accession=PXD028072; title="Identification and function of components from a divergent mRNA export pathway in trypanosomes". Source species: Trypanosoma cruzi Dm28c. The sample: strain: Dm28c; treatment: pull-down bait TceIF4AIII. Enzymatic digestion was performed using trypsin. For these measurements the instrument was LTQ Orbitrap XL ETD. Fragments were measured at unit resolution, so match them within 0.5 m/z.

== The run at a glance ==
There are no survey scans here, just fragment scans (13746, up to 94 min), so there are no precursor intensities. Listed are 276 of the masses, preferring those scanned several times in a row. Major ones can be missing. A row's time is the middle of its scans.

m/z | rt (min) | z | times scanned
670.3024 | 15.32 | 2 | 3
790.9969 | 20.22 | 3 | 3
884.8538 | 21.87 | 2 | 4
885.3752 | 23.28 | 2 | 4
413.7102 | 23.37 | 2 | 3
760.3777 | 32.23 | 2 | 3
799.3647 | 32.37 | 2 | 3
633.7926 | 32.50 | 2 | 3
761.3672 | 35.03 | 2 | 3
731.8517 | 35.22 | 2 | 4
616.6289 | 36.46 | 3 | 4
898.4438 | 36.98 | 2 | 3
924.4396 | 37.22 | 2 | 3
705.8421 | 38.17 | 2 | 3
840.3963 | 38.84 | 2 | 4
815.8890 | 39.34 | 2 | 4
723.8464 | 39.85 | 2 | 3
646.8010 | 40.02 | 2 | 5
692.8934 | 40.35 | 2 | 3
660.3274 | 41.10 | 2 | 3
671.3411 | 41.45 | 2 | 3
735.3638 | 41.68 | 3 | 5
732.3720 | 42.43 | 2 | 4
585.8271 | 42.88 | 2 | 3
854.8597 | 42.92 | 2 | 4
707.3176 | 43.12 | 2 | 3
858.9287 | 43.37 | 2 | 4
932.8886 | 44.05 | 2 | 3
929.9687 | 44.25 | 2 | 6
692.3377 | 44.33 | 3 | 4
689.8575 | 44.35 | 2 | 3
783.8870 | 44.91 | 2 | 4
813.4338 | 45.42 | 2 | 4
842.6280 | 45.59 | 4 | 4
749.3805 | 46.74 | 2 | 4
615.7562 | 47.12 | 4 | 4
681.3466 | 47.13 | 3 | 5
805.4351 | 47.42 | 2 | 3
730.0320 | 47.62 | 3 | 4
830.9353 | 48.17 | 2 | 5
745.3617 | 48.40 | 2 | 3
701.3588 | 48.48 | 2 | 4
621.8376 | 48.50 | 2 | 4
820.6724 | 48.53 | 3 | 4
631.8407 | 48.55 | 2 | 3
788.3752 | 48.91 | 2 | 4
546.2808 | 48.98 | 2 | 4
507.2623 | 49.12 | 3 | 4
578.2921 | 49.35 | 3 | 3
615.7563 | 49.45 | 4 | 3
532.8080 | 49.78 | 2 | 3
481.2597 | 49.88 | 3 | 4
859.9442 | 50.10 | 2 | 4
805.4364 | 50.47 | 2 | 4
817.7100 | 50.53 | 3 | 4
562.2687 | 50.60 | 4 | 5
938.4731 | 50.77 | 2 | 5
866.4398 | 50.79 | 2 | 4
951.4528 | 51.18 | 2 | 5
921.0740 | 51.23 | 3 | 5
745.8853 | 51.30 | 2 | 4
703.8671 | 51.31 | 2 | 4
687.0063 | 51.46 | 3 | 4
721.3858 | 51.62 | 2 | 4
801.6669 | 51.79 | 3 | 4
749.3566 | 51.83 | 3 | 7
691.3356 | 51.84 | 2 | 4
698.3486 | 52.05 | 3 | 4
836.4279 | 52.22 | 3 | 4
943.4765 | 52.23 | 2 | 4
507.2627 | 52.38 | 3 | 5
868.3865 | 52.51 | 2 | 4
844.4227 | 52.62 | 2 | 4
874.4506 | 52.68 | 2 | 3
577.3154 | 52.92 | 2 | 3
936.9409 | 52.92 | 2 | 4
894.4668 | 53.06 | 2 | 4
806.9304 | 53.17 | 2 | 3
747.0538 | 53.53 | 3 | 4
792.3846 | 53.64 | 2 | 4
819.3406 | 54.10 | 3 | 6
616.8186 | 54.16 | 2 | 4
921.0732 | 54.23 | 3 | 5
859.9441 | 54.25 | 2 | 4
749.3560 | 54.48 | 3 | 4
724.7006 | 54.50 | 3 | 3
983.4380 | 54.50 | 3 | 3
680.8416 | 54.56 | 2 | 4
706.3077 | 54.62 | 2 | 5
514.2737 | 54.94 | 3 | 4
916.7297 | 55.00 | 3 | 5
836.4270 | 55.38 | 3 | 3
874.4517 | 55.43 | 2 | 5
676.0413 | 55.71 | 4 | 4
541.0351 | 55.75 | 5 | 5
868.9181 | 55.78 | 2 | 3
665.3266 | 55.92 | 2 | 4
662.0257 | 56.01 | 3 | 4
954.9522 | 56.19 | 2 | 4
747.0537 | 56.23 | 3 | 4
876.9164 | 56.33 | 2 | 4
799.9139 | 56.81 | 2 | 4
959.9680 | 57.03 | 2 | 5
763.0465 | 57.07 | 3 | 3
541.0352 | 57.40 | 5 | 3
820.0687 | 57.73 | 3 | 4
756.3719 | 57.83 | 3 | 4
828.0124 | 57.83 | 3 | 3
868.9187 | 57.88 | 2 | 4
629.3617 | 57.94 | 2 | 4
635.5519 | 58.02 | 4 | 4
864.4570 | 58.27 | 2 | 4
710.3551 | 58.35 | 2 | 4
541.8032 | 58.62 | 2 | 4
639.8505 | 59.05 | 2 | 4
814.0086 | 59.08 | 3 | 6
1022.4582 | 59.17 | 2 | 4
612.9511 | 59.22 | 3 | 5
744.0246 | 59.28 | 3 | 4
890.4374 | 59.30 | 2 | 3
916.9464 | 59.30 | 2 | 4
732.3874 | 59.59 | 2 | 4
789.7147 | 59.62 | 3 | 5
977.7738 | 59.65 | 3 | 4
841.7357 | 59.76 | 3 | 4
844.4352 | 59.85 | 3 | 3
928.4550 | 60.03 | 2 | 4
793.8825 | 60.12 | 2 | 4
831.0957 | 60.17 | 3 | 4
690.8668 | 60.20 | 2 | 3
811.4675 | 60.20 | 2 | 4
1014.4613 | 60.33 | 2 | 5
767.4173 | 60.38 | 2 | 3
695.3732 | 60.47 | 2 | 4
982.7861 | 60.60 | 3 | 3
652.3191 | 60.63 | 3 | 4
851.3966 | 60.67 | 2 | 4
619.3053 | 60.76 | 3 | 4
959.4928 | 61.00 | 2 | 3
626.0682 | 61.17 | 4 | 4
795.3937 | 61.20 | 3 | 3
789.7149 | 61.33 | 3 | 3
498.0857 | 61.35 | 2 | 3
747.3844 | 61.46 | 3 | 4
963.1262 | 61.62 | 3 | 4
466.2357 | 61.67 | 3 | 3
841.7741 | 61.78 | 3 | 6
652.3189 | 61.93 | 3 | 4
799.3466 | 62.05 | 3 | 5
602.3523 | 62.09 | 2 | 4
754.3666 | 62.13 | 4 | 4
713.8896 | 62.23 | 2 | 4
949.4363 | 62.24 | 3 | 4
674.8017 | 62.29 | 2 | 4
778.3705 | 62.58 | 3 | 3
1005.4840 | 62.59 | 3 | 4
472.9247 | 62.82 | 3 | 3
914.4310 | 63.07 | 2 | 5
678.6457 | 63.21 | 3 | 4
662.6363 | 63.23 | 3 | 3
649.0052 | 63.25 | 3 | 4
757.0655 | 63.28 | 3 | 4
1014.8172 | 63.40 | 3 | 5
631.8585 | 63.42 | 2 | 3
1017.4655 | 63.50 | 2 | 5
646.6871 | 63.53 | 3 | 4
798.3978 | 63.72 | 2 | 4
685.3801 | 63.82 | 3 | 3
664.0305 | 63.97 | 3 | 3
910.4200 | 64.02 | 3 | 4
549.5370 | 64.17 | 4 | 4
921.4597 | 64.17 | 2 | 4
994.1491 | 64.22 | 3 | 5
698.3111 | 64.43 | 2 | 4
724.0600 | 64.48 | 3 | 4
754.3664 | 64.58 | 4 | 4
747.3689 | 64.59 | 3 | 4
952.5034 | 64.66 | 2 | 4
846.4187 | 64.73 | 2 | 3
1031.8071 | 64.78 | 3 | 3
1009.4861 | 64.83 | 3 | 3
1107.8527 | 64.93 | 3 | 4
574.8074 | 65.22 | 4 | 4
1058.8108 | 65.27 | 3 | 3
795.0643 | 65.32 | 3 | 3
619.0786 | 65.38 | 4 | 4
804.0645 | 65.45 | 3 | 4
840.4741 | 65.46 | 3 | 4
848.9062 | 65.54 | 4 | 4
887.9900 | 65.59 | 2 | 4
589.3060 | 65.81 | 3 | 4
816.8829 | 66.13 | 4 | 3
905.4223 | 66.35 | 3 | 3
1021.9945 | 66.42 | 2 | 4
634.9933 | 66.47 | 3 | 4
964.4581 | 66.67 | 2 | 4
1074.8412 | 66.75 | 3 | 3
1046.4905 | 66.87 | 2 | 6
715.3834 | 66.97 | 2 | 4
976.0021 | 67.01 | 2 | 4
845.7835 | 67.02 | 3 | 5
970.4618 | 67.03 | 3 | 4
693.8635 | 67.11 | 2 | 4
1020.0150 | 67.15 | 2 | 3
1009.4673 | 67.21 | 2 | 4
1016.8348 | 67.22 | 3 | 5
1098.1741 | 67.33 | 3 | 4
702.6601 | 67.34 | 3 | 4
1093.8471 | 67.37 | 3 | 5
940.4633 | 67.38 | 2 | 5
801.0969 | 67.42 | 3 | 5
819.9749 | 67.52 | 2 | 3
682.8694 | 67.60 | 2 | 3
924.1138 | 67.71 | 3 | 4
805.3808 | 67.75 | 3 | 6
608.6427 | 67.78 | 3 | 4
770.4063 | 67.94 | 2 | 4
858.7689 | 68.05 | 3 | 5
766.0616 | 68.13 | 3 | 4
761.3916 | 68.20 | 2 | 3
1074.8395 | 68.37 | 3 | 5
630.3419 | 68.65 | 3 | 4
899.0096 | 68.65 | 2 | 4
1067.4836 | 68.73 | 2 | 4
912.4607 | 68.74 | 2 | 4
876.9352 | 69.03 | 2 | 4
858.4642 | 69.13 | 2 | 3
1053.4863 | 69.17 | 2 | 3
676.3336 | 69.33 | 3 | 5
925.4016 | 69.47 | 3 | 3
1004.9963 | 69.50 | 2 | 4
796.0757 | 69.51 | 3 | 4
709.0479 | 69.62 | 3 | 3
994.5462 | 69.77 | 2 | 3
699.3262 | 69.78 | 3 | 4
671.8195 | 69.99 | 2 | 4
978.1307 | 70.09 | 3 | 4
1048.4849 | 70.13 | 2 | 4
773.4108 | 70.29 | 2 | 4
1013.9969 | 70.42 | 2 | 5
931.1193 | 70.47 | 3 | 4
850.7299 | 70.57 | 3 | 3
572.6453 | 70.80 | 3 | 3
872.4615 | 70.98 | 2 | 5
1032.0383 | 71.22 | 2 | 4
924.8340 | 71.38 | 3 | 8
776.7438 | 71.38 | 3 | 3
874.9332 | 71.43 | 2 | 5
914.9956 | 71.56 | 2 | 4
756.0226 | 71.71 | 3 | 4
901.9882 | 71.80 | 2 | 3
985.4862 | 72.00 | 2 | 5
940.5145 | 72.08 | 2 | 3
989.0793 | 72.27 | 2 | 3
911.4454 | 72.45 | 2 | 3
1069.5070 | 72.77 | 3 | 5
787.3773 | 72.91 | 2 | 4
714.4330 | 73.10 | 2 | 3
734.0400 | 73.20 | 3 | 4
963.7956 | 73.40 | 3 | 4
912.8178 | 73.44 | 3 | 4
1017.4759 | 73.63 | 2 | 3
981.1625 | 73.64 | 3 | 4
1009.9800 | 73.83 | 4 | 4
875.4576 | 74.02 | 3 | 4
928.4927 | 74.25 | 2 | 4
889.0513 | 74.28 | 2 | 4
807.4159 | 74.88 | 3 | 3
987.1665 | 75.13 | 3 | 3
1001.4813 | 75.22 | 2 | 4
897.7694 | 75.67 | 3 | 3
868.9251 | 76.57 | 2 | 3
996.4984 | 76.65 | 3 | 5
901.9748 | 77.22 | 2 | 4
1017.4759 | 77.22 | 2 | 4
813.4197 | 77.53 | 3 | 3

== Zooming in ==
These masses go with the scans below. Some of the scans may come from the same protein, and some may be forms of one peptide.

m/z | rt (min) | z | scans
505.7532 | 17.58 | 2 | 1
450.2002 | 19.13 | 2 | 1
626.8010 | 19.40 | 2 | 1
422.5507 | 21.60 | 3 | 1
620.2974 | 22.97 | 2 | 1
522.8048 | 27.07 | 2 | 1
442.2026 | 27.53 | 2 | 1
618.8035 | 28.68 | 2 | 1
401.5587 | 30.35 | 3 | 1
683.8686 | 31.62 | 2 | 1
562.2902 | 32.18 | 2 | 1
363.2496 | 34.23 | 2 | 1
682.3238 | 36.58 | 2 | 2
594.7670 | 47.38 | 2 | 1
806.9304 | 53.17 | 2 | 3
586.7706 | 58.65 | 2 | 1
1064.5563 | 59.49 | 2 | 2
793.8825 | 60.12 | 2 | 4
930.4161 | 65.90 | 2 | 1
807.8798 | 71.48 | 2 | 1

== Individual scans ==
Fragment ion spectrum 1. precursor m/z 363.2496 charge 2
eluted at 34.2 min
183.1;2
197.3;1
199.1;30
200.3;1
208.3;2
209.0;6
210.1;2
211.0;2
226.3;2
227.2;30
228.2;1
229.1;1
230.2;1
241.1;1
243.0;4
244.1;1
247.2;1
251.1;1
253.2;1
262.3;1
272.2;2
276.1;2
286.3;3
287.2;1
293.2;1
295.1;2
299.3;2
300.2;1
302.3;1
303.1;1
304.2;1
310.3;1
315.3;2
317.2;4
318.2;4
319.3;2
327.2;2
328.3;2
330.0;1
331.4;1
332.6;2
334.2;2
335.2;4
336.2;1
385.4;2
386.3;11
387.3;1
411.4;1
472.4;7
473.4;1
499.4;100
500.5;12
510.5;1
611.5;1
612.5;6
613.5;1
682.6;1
Fragment matches: 199.1 (a2) | 227.2 (b2) | 386.3 (y4) | 387.3 (y4 isotope) | 499.4 (y5) | 500.5 (y5 isotope) | 612.5 (y6) | 613.5 (y6 isotope)
Putative peptide: LLLAPAK
Probability: 0.95
From: Uncharacterized protein (C4B63_46g53, A0A2V2V9K1)

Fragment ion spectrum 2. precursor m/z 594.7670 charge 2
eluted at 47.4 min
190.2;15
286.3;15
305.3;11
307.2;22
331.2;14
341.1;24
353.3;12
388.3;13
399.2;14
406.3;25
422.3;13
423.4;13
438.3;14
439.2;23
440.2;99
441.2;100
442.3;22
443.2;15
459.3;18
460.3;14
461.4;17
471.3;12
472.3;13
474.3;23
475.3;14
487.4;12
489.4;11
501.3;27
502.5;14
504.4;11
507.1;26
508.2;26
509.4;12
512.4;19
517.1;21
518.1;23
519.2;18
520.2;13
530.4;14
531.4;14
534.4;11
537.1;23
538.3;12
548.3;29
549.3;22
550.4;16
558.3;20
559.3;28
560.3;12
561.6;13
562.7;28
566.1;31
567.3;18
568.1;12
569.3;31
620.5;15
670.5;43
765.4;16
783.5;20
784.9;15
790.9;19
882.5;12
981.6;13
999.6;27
Fragment matches: 190.2 (b1) | 305.3 (b2) | 307.2 (y2) | 388.3 (y3-H2O or b3-H2O) | 406.3 (y3 or b3) | 501.3 (b4-H2O) | 569.3 (y4) | 670.5 (y5) | 765.4 (b6-H2O or y6-H2O) | 783.5 (y6) | 882.5 (b7) | 981.6 (y8-H2O) | 999.6 (y8)
Putative peptide: [Acetyl]-M[Oxidation]DTLTYVC[Carbamidomethyl]K
Probability: 0.99
From: Uncharacterized protein (C4B63_46g53, A0A2V2V9K1)

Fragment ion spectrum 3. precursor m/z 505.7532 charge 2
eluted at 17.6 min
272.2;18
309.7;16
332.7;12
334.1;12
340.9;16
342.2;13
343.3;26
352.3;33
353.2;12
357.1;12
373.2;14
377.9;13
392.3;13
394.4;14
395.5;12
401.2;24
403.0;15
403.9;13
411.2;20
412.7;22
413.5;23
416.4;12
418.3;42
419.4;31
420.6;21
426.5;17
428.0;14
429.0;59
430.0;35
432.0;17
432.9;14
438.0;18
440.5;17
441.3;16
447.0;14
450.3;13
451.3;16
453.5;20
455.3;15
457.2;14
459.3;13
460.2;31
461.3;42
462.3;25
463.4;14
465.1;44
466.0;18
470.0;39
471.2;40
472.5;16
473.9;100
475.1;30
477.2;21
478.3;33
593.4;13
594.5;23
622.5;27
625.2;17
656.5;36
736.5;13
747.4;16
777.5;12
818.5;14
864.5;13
Fragment matches: 418.3 (y4) | 460.2 (b4-H2O) | 478.3 (b4) | 593.4 (b5) | 777.5 (b7)
Putative peptide: KAM[Oxidation]MDLASK
Probability: 0.65
Other contenders: KAMM[Oxidation]DLASK - 0.25
The doubt is over which residue is modified.
From: Uncharacterized protein (C4B63_46g53, A0A2V2V9K1)

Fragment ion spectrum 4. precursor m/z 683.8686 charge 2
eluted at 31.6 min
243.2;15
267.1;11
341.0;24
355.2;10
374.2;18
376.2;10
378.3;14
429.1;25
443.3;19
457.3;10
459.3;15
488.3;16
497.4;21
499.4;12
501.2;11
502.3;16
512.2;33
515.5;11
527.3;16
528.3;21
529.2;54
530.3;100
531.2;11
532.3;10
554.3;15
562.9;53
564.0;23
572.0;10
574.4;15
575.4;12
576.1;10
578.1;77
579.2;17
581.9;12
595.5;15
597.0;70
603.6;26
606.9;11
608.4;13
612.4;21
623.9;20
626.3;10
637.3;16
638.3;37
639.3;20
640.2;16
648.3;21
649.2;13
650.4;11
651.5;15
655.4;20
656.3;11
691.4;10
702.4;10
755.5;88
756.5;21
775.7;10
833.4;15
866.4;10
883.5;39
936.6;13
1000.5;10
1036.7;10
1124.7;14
Fragment matches: 243.2 (b2) | 378.3 (y7^2+) | 459.3 (y4) | 530.3 (y5) | 531.2 (y5 isotope) | 562.9 (y10^2+) | 595.5 (b5-NH3) | 612.4 (b5) | 691.4 (b6-H2O) | 755.5 (y7) | 756.5 (y7 isotope) | 866.4 (y8-NH3) | 883.5 (y8) | 1036.7 (b9) | 1124.7 (y10)
Putative peptide: LELQQPQAQSPK
Probability: 0.99
From: Uncharacterized protein (C4B63_46g53, A0A2V2V9K1)

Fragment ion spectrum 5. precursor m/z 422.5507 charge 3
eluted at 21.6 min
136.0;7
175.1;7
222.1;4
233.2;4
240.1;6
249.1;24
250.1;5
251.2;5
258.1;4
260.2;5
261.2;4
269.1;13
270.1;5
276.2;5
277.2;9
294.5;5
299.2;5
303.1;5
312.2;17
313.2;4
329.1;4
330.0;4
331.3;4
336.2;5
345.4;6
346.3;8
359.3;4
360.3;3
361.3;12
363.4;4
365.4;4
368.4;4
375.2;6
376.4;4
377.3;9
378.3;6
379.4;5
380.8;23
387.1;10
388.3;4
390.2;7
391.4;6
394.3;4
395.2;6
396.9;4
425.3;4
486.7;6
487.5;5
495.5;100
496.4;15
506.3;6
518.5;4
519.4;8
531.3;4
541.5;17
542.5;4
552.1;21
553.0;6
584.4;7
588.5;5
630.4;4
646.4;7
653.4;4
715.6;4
Fragment matches: 249.1 (a2) | 276.2 (y2) | 277.2 (b2) | 380.8 (y6^2+) | 387.1 (y3-H2O) | 495.5 (y8^2+) | 506.3 (b4) | 552.1 (y9^2+) | 646.4 (y5)
Putative peptide: YINDNKLEEK
Probability: 0.99
From: Protein mkt1 (TCDM_02077, V5BX20)

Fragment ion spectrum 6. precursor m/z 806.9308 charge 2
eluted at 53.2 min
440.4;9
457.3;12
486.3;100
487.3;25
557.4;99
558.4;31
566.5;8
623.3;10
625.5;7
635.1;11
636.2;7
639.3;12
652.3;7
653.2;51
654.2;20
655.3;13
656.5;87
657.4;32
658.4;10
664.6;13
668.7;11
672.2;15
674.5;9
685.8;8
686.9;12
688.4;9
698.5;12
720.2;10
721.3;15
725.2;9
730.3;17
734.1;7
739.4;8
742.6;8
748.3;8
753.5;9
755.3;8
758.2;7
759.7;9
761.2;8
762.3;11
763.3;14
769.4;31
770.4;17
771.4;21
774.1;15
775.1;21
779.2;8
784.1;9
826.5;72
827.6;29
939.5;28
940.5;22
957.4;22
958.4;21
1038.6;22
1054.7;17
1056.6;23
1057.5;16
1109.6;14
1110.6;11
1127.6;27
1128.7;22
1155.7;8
Fragment matches: 486.3 (y4) | 487.3 (y4 isotope) | 557.4 (y5) | 558.4 (y5 isotope) | 656.5 (y6) | 657.4 (y6 isotope) | 742.6 (y14^2+) | 769.4 (y7 or b7-H2O) | 826.5 (y8) | 827.6 (y8 isotope) | 939.5 (y9 or b9-H2O) | 957.4 (b9) | 1038.6 (b10-H2O) | 1054.7 (y10) | 1056.6 (b10) | 1057.5 (b10 isotope) | 1109.6 (b11-H2O) | 1110.6 (b11-H2O isotope) | 1127.6 (b11) | 1128.7 (b11 isotope) | 1155.7 (y11)
Putative peptide: EAEQTDLGIVAPTIR
Probability: 0.99
From: Uncharacterized protein (C4B63_46g53, A0A2V2V9K1)

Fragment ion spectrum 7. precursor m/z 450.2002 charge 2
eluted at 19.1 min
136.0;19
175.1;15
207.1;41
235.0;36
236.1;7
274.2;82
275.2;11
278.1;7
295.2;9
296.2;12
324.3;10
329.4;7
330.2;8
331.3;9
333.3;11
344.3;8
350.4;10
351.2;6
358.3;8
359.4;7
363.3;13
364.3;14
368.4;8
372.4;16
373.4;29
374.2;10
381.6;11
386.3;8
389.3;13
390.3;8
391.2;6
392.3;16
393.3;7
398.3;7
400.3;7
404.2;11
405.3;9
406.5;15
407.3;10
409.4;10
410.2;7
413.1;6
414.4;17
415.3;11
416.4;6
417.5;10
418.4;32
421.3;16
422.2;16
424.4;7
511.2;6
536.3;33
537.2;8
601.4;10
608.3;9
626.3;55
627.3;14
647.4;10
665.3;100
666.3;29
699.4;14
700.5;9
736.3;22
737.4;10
Fragment matches: 175.1 (y1) | 207.1 (a2) | 235.0 (b2) | 274.2 (y2) | 333.3 (y5^2+) | 364.3 (b3) | 389.3 (y3) | 511.2 (b4) | 536.3 (y4) | 537.2 (y4 isotope) | 626.3 (b5) | 627.3 (b5 isotope) | 665.3 (y5) | 666.3 (y5 isotope) | 736.3 (y6) | 737.4 (y6 isotope)
Putative peptide: YAEM[Oxidation]DVR
Probability: 0.99
From: Uncharacterized protein (C4B63_46g53, A0A2V2V9K1)

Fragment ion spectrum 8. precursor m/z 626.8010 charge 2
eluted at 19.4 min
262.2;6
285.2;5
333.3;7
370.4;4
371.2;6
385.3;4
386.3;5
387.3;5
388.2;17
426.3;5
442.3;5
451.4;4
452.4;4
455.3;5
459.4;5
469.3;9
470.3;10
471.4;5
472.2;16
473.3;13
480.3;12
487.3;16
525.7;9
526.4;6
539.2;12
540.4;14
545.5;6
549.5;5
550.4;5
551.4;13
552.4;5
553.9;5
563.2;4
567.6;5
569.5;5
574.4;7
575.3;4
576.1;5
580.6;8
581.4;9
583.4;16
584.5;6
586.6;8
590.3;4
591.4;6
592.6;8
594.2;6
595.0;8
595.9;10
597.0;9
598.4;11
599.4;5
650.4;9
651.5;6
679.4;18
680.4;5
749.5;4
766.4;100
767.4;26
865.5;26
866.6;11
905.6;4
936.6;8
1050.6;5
Fragment matches: 262.2 (y2) | 333.3 (y3) | 370.4 (b4-H2O) | 371.2 (b4-NH3) | 388.2 (b4) | 459.4 (a5) | 469.3 (b5-H2O) | 470.3 (b5-NH3) | 480.3 (y4) | 487.3 (b5) | 551.4 (y5) | 552.4 (y5 isotope) | 574.4 (b6) | 679.4 (y6) | 680.4 (y6 isotope) | 766.4 (y7) | 767.4 (y7 isotope) | 865.5 (y8) | 866.6 (y8 isotope) | 936.6 (y9)
Putative peptide: TTNAVSQAM[Oxidation]ASR
Probability: 0.99
From: Uncharacterized protein (C4B63_46g53, A0A2V2V9K1)

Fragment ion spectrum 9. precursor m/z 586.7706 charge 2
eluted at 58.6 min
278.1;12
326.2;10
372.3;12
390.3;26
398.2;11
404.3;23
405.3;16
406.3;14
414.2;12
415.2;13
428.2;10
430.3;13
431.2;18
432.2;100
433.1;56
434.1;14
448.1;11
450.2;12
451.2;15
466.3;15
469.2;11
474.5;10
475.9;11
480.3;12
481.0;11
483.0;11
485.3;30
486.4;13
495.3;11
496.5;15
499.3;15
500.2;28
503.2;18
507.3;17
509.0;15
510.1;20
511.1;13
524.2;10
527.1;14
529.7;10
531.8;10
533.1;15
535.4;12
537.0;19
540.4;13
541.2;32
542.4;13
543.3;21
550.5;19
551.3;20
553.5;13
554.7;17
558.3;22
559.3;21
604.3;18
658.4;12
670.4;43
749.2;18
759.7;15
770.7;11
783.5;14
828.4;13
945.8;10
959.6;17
Fragment matches: 372.3 (b3-H2O) | 390.3 (b3) | 485.3 (b4-H2O) | 486.4 (b4-H2O isotope) | 503.2 (b4) | 604.3 (b5) | 670.4 (y5) | 783.5 (y6)
Putative peptide: [Acetyl]-MDTLTYVC[Carbamidomethyl]K
Probability: 0.95
From: Uncharacterized protein (C4B63_46g53, A0A2V2V9K1)

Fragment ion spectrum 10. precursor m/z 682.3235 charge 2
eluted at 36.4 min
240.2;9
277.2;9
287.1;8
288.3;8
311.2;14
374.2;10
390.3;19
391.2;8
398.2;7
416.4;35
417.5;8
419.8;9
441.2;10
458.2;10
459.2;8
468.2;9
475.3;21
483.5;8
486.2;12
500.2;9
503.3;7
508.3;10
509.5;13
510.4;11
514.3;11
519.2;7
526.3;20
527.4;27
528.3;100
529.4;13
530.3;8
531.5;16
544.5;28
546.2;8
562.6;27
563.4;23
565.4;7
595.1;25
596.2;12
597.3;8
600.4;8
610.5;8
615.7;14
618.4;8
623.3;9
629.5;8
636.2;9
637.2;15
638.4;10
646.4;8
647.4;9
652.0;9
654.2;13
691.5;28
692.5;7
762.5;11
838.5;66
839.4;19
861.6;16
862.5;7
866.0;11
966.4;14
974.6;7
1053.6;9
Fragment matches: 240.2 (b2) | 288.3 (y2) | 311.2 (b3) | 398.2 (b4) | 416.4 (y3) | 417.5 (y3 isotope) | 419.8 (y6^2+) | 508.3 (b5-H2O) | 514.3 (y4-NH3) | 526.3 (b5) | 527.4 (y8^2+) | 531.5 (y4) | 691.5 (y5) | 692.5 (y5 isotope) | 838.5 (y6) | 839.4 (y6 isotope) | 966.4 (y7) | 1053.6 (y8)
Putative peptide: [Gln->pyro-Glu]-QQASQFC[Carbamidomethyl]DKLR
Probability: 0.99
From: Uncharacterized protein (C4B63_46g53, A0A2V2V9K1)

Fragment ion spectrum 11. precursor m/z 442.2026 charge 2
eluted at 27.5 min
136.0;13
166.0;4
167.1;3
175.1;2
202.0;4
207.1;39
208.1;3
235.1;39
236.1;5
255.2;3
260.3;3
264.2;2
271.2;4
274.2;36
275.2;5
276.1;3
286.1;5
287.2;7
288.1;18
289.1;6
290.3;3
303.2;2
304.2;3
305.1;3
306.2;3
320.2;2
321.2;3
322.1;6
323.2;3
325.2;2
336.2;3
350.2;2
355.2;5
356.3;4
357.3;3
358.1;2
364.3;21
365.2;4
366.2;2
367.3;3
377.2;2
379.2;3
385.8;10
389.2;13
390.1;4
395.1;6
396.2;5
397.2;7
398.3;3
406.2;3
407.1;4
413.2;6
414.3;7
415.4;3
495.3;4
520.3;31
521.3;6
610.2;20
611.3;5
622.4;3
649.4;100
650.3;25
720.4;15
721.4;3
Compared with scan 7, this peptide measures about 16.00 Da lighter. The peaks in common include that scan's b2, b3, y1, y2 and y3. Moved by the same mass: that scan's b4 to 495.3, b5 to 610.2, y4 to 520.3, y5 to 649.4, y6 to 720.4.
Fragment matches: 175.1 (y1) | 207.1 (a2) | 235.1 (b2) | 274.2 (y2) | 336.2 (a3) | 364.3 (b3) | 365.2 (b3 isotope) | 389.2 (y3) | 390.1 (y3 isotope) | 495.3 (b4) | 520.3 (y4) | 521.3 (y4 isotope) | 610.2 (b5) | 611.3 (b5 isotope) | 649.4 (y5) | 650.3 (y5 isotope) | 720.4 (y6) | 721.4 (y6 isotope)
Putative peptide: YAEMDVR
Probability: 0.99
From: Uncharacterized protein (C4B63_46g53, A0A2V2V9K1)

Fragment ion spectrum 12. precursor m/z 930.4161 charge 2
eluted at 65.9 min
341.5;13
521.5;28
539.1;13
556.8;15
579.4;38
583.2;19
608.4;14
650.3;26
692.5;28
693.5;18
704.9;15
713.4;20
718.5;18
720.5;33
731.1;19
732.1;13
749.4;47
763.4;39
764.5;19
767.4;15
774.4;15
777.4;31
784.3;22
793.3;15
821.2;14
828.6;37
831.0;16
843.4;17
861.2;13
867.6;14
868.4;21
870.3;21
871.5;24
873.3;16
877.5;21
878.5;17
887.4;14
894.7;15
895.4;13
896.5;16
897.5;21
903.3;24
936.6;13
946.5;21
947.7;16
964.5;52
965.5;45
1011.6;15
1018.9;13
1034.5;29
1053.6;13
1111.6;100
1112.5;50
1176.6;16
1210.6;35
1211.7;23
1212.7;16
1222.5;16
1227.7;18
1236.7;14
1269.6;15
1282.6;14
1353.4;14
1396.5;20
Fragment matches: 579.4 (y5) | 650.3 (b6) | 692.5 (y6) | 749.4 (b7) | 763.4 (y7) | 764.5 (y7 isotope) | 877.5 (y8) | 896.5 (b8) | 946.5 (y9-H2O) | 964.5 (y9) | 1111.6 (y10) | 1112.5 (y10 isotope) | 1210.6 (y11) | 1211.7 (y11 isotope)
Putative peptide: STDSMQVFSNAIDSAMR
Probability: 0.99
From: Uncharacterized protein (C4B63_46g53, A0A2V2V9K1)

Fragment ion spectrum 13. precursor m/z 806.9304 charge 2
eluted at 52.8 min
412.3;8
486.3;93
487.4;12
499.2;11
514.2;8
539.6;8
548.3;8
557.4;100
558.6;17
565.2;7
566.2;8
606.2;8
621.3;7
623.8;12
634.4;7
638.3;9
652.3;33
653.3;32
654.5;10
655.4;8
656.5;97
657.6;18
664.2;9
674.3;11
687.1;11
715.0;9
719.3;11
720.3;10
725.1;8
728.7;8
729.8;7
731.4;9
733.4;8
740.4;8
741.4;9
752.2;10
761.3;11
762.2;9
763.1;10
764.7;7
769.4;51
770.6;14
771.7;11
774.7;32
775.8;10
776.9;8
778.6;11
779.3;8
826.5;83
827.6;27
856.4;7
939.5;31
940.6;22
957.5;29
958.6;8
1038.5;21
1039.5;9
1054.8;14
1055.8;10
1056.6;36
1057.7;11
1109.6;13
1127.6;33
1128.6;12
The same precursor as scan 6 and at about the same time. Shared peaks include scan 6's b9, b10, b11, y4, y5, y6, y8 and y10.
Fragment matches: 486.3 (y4) | 487.4 (y4 isotope) | 557.4 (y5) | 656.5 (y6) | 657.6 (y6 isotope) | 674.3 (b6) | 769.4 (y7) | 770.6 (y7 isotope) | 826.5 (y8) | 827.6 (y8 isotope) | 939.5 (y9) | 940.6 (y9 isotope) | 957.5 (b9) | 958.6 (b9 isotope) | 1038.5 (b10-H2O) | 1054.8 (y10) | 1055.8 (y10 isotope) | 1056.6 (b10) | 1057.7 (b10 isotope) | 1109.6 (b11-H2O) | 1127.6 (b11) | 1128.6 (b11 isotope)
Putative peptide: EAEQTDLGIVAPTIR
Probability: 0.99
From: Uncharacterized protein (C4B63_46g53, A0A2V2V9K1)

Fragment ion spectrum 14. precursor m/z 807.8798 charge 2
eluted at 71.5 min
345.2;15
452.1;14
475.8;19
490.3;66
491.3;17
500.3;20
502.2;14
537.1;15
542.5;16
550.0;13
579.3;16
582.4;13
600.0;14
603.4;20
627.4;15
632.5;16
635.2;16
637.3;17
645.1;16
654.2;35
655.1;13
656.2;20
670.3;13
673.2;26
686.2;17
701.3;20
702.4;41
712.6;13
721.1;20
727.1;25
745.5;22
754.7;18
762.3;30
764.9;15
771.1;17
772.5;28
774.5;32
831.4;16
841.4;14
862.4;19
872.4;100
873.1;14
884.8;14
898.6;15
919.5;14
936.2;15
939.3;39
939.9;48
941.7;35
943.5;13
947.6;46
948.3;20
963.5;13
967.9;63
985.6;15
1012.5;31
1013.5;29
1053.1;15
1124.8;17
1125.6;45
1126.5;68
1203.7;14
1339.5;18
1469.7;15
Fragment matches: 345.2 (b4) | 490.3 (y4) | 491.3 (y4 isotope) | 603.4 (y5) | 627.4 (a6) | 637.3 (b6-H2O) | 702.4 (y6) | 831.4 (y7) | 1012.5 (b9) | 1125.6 (b10) | 1339.5 (b12)
Putative peptide: [Formyl]-TASGFYEEVLDVEK
Probability: 0.80
Other contenders: TAS[Formyl]GFYEEVLDVEK - 0.05; something else - 0.15
The doubt is over which residue is modified.
From: Uncharacterized protein (C4B63_46g53, A0A2V2V9K1)

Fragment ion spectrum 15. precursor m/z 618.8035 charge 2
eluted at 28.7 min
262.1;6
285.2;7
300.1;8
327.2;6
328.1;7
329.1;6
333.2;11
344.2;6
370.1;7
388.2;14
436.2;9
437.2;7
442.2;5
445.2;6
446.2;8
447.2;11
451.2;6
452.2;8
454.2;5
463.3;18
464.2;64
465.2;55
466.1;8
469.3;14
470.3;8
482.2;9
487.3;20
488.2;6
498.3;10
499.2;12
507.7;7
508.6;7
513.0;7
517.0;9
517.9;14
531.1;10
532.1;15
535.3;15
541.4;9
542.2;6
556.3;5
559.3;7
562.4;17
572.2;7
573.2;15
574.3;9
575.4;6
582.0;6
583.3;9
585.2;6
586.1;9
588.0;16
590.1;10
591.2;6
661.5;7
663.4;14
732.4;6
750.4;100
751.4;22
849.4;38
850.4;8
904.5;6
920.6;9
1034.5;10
Relative to scan 8, the neutral mass is about 16.00 Da lighter. Shared peaks include scan 8's b4, b5, y2 and y3. Shifted by that mass: that scan's y4 to 464.2, y5 to 535.3, y6 to 663.4, y7 to 750.4, y8 to 849.4.
Fragment matches: 262.1 (y2) | 300.1 (b3-NH3) | 333.2 (y3) | 370.1 (b4-H2O) | 388.2 (b4) | 446.2 (y4-H2O) | 447.2 (y4-NH3) | 464.2 (y4) | 469.3 (b5-H2O) | 487.3 (b5) | 488.2 (b5 isotope) | 517.9 (y10^2+) | 535.3 (y5) | 556.3 (b6-H2O) | 663.4 (y6) | 732.4 (y7-H2O) | 750.4 (y7) | 751.4 (y7 isotope) | 849.4 (y8) | 850.4 (y8 isotope) | 904.5 (b9) | 920.6 (y9) | 1034.5 (y10)
Putative peptide: TTNAVSQAMASR
Probability: 0.99
From: Uncharacterized protein (C4B63_46g53, A0A2V2V9K1)

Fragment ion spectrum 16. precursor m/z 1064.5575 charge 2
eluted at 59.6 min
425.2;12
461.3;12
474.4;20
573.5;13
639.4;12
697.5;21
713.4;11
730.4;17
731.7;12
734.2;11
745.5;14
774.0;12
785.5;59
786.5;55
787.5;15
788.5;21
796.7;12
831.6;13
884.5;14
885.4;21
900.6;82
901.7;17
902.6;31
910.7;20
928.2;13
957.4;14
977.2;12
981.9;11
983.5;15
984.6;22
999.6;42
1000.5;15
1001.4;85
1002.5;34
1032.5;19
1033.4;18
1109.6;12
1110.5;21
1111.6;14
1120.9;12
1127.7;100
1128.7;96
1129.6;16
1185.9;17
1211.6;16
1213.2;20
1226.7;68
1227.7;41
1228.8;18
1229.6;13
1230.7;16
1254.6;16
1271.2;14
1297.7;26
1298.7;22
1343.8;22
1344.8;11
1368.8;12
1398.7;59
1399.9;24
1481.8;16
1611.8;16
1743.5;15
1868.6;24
Fragment matches: 474.4 (y4) | 573.5 (y5) | 713.4 (b7-NH3) | 730.4 (b7) | 785.5 (y7) | 831.6 (b8) | 884.5 (b9-H2O) | 900.6 (y8) | 901.7 (y8 isotope) | 902.6 (b9) | 983.5 (b10-H2O) | 984.6 (b10-NH3) | 999.6 (y9) | 1000.5 (y9 isotope) | 1001.4 (b10) | 1002.5 (b10 isotope) | 1127.7 (y10) | 1226.7 (y11) | 1227.7 (y11 isotope) | 1228.8 (b12) | 1229.6 (b12 isotope) | 1297.7 (y12) | 1298.7 (y12 isotope) | 1343.8 (b13) | 1344.8 (b13 isotope) | 1398.7 (y13) | 1611.8 (y15)
Putative peptide: AVSQMNVTAVQVDPDVLVSR
Probability: 0.99
From: Uncharacterized protein (C4B63_46g53, A0A2V2V9K1)

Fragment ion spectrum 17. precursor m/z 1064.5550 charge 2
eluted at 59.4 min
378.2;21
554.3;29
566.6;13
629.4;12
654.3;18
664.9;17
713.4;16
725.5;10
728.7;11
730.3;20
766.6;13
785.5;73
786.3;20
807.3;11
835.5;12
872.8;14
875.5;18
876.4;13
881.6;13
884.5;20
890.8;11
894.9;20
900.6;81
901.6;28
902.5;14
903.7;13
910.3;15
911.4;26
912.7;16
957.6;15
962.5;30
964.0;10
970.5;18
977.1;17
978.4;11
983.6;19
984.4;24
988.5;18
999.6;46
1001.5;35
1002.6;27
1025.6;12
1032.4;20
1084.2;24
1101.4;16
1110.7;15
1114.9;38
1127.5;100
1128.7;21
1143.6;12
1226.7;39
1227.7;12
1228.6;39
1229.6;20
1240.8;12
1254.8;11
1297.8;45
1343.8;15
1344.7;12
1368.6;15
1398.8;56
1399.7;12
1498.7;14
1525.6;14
Same precursor as scan 16 and at about the same time. Shared peaks include scan 16's b13, y7, y8, y9, y10, y11, y12 and y13.
Fragment matches: 713.4 (b7-NH3) | 730.3 (b7) | 785.5 (y7) | 786.3 (y7 isotope) | 884.5 (b9-H2O) | 900.6 (y8) | 901.6 (y8 isotope) | 902.5 (b9) | 983.6 (b10-H2O) | 984.4 (b10-NH3) | 999.6 (y9) | 1001.5 (b10) | 1002.6 (b10 isotope) | 1127.5 (y10) | 1128.7 (y10 isotope) | 1226.7 (y11) | 1227.7 (y11 isotope) | 1228.6 (b12) | 1229.6 (b12 isotope) | 1297.8 (y12) | 1343.8 (b13) | 1344.7 (b13 isotope) | 1398.8 (y13) | 1399.7 (y13 isotope)
Putative peptide: AVSQMNVTAVQVDPDVLVSR
Probability: 0.90
From: Uncharacterized protein (C4B63_46g53, A0A2V2V9K1)

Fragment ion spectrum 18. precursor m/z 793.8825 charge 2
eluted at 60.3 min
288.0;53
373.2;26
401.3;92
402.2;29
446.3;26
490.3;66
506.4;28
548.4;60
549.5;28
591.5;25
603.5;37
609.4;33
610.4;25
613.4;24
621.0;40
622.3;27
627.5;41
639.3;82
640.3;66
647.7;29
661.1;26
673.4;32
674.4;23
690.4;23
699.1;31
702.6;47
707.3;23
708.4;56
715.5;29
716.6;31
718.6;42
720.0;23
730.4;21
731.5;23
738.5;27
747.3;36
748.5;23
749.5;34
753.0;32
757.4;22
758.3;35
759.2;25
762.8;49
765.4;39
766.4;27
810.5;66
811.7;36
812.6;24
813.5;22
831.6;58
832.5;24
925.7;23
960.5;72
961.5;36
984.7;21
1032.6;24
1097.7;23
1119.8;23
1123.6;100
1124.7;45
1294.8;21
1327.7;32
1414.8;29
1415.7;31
Fragment matches: 446.3 (b5-H2O) | 490.3 (y4) | 603.5 (y5) | 609.4 (b6-H2O) | 627.5 (b6) | 702.6 (y6) | 738.5 (b7-H2O) | 831.6 (y7) | 832.5 (y7 isotope) | 960.5 (y8) | 961.5 (y8 isotope) | 984.7 (b9) | 1097.7 (b10) | 1123.6 (y9) | 1124.7 (y9 isotope) | 1327.7 (y11) | 1414.8 (y12) | 1415.7 (y12 isotope)
Putative peptide: TASGFYEEVLDVEK
Probability: 0.99
From: Uncharacterized protein (C4B63_46g53, A0A2V2V9K1)

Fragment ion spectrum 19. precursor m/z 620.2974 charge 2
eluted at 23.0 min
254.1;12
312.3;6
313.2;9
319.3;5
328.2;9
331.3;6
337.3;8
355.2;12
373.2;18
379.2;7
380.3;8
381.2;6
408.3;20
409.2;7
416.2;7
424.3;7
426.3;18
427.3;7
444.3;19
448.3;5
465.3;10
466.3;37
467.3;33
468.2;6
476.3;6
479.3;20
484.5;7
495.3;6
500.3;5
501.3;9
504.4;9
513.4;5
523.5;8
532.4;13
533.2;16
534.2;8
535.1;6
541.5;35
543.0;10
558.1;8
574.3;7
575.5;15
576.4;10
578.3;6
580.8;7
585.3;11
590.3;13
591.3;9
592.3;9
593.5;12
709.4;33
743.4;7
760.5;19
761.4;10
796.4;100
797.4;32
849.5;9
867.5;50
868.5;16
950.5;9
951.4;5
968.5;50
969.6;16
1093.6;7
Fragment matches: 254.1 (b3-H2O) | 319.3 (y3) | 355.2 (b4-H2O) | 373.2 (b4) | 416.2 (a5) | 426.3 (b5-H2O) | 444.3 (b5) | 479.3 (y4) | 513.4 (b6-H2O) | 541.5 (y10^2+) | 590.3 (y5-H2O) | 709.4 (y6) | 743.4 (b8-H2O) | 796.4 (y7) | 797.4 (y7 isotope) | 867.5 (y8) | 868.5 (y8 isotope) | 950.5 (y9-H2O) | 968.5 (y9) | 969.6 (y9 isotope) | 1093.6 (b11)
Putative peptide: ASITASTEC[Carbamidomethyl]ATK
Probability: 0.99
From: Uncharacterized protein (C4B63_46g53, A0A2V2V9K1)

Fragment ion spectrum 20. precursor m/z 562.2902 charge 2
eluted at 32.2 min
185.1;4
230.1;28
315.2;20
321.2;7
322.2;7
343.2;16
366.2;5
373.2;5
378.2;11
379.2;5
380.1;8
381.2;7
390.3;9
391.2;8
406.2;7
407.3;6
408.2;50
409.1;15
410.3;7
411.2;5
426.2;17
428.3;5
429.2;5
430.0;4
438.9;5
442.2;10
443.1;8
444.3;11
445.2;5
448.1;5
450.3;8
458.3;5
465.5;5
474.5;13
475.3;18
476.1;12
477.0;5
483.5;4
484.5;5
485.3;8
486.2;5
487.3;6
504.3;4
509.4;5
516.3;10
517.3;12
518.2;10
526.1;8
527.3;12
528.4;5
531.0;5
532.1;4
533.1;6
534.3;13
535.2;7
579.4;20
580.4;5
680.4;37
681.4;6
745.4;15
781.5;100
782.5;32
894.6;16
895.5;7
Fragment matches: 230.1 (b3) | 315.2 (a4) | 322.2 (y2) | 343.2 (b4) | 426.2 (b5-H2O) | 444.3 (b5) | 450.3 (y3) | 483.5 (y8^2+) | 527.3 (b6-H2O) | 528.4 (b6-H2O isotope) | 579.4 (y4) | 580.4 (y4 isotope) | 680.4 (y5) | 681.4 (y5 isotope) | 781.5 (y6) | 782.5 (y6 isotope) | 894.6 (y7) | 895.5 (y7 isotope)
Putative peptide: TGAITTEQFR
Probability: 0.99
From: Protein mkt1 (TCDM_02077, V5BX20)

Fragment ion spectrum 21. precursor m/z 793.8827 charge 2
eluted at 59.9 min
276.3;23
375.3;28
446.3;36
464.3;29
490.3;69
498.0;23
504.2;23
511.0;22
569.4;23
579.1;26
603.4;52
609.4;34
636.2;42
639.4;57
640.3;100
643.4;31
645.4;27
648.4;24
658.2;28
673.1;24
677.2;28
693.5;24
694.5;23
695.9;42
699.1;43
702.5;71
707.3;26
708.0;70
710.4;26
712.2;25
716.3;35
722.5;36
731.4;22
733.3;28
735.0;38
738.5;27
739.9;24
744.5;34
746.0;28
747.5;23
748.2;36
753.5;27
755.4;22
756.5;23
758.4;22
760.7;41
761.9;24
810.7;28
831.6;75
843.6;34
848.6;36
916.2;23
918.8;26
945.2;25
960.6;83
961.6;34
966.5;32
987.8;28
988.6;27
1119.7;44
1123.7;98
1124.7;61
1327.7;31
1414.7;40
The same precursor as scan 18 and at about the same time. Shared peaks include scan 18's y4, y5, y6, y7, y8, y9, y11 and y12.
Fragment matches: 276.3 (y2) | 375.3 (y3) | 446.3 (b5-H2O) | 464.3 (b5) | 490.3 (y4) | 603.4 (y5) | 609.4 (b6-H2O) | 636.2 (y10^2+) | 702.5 (y6) | 708.0 (y12^2+) | 756.5 (b7) | 831.6 (y7) | 960.6 (y8) | 961.6 (y8 isotope) | 966.5 (b9-H2O) | 1123.7 (y9) | 1124.7 (y9 isotope) | 1327.7 (y11) | 1414.7 (y12)
Putative peptide: TASGFYEEVLDVEK
Probability: 0.99
From: Uncharacterized protein (C4B63_46g53, A0A2V2V9K1)

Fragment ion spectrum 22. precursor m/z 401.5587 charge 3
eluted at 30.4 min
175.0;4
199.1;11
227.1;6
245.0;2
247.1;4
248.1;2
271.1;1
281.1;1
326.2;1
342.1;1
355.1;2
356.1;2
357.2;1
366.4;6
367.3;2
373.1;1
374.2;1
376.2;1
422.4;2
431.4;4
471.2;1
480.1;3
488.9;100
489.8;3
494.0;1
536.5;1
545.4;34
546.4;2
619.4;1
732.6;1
Fragment matches: 199.1 (a2) | 227.1 (b2) | 431.4 (y7^2+) | 488.9 (y8^2+) | 545.4 (y9^2+)
Putative peptide: LLDELNETKK
Probability: 0.50
Other contenders: LLDEINETKK - 0.50
The sequence fits with Ile and with Leu.
From: Uncharacterized protein (C4B63_46g53, A0A2V2V9K1)

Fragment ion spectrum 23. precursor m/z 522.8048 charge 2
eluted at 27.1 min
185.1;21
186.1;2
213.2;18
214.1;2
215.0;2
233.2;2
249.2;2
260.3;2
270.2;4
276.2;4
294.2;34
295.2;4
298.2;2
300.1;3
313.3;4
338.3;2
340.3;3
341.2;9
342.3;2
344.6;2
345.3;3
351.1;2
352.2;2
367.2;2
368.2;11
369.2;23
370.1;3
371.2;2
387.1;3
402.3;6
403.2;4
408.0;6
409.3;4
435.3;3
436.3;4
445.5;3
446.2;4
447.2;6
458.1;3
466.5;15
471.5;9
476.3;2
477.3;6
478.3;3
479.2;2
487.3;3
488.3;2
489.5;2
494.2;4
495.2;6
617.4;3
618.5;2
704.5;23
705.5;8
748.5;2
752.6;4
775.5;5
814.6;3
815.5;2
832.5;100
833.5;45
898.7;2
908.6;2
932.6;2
Fragment matches: 185.1 (a2) | 213.2 (b2) | 260.3 (y2) | 270.2 (b3) | 341.2 (b4) | 402.3 (y4) | 466.5 (y10^2+) | 617.4 (y6) | 704.5 (y7) | 705.5 (y7 isotope) | 775.5 (y8) | 814.6 (y9-H2O) | 832.5 (y9) | 833.5 (y9 isotope)
Putative peptide: LVGASNTAAIK
Probability: 0.99
From: Uncharacterized protein (C4B63_46g53, A0A2V2V9K1)

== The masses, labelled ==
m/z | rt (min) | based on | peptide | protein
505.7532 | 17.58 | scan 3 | KAM[Oxidation]MDLASK (site uncertain) | Uncharacterized protein (A0A2V2V9K1)
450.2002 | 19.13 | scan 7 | YAEM[Oxidation]DVR | Uncharacterized protein (A0A2V2V9K1)
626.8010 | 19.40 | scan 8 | TTNAVSQAM[Oxidation]ASR | Uncharacterized protein (A0A2V2V9K1)
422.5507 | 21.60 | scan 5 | YINDNKLEEK | Protein mkt1 (V5BX20)
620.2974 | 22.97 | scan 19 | ASITASTEC[Carbamidomethyl]ATK | Uncharacterized protein (A0A2V2V9K1)
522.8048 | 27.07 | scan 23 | LVGASNTAAIK | Uncharacterized protein (A0A2V2V9K1)
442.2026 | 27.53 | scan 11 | YAEMDVR | Uncharacterized protein (A0A2V2V9K1)
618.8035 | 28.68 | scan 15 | TTNAVSQAMASR | Uncharacterized protein (A0A2V2V9K1)
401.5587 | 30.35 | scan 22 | LLDELNETKK (I or L uncertain) | Uncharacterized protein (A0A2V2V9K1)
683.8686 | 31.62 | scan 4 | LELQQPQAQSPK | Uncharacterized protein (A0A2V2V9K1)
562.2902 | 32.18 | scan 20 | TGAITTEQFR | Protein mkt1 (V5BX20)
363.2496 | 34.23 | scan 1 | LLLAPAK | Uncharacterized protein (A0A2V2V9K1)
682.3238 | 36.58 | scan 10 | [Gln->pyro-Glu]-QQASQFC[Carbamidomethyl]DKLR | Uncharacterized protein (A0A2V2V9K1)
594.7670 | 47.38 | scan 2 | [Acetyl]-M[Oxidation]DTLTYVC[Carbamidomethyl]K | Uncharacterized protein (A0A2V2V9K1)
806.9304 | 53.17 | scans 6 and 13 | EAEQTDLGIVAPTIR | Uncharacterized protein (A0A2V2V9K1)
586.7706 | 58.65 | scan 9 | [Acetyl]-MDTLTYVC[Carbamidomethyl]K | Uncharacterized protein (A0A2V2V9K1)
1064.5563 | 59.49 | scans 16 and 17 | AVSQMNVTAVQVDPDVLVSR | Uncharacterized protein (A0A2V2V9K1)
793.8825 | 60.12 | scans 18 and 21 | TASGFYEEVLDVEK | Uncharacterized protein (A0A2V2V9K1)
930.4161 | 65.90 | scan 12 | STDSMQVFSNAIDSAMR | Uncharacterized protein (A0A2V2V9K1)
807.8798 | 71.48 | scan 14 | [Formyl]-TASGFYEEVLDVEK (site uncertain) | Uncharacterized protein (A0A2V2V9K1)

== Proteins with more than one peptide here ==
- Scans 1, 2, 3, 4, 6, 7, 8, 9, 10, 11, 12, 13, 14, 15, 16, 17, 18, 19, 21, 22 and 23: 14 peptides of Uncharacterized protein (C4B63_46g53, A0A2V2V9K1). These scans cover residues 1-9, 64-70, 153-161, 177-183, 355-379, 417-428, 432-442, 486-497, 552-583, 602-613 and 628-657 of its 808 residues.
- Scans 5 and 20: 2 peptides of Protein mkt1 (TCDM_02077, V5BX20). These scans cover residues 14-23 and 543-552 of its 734 residues.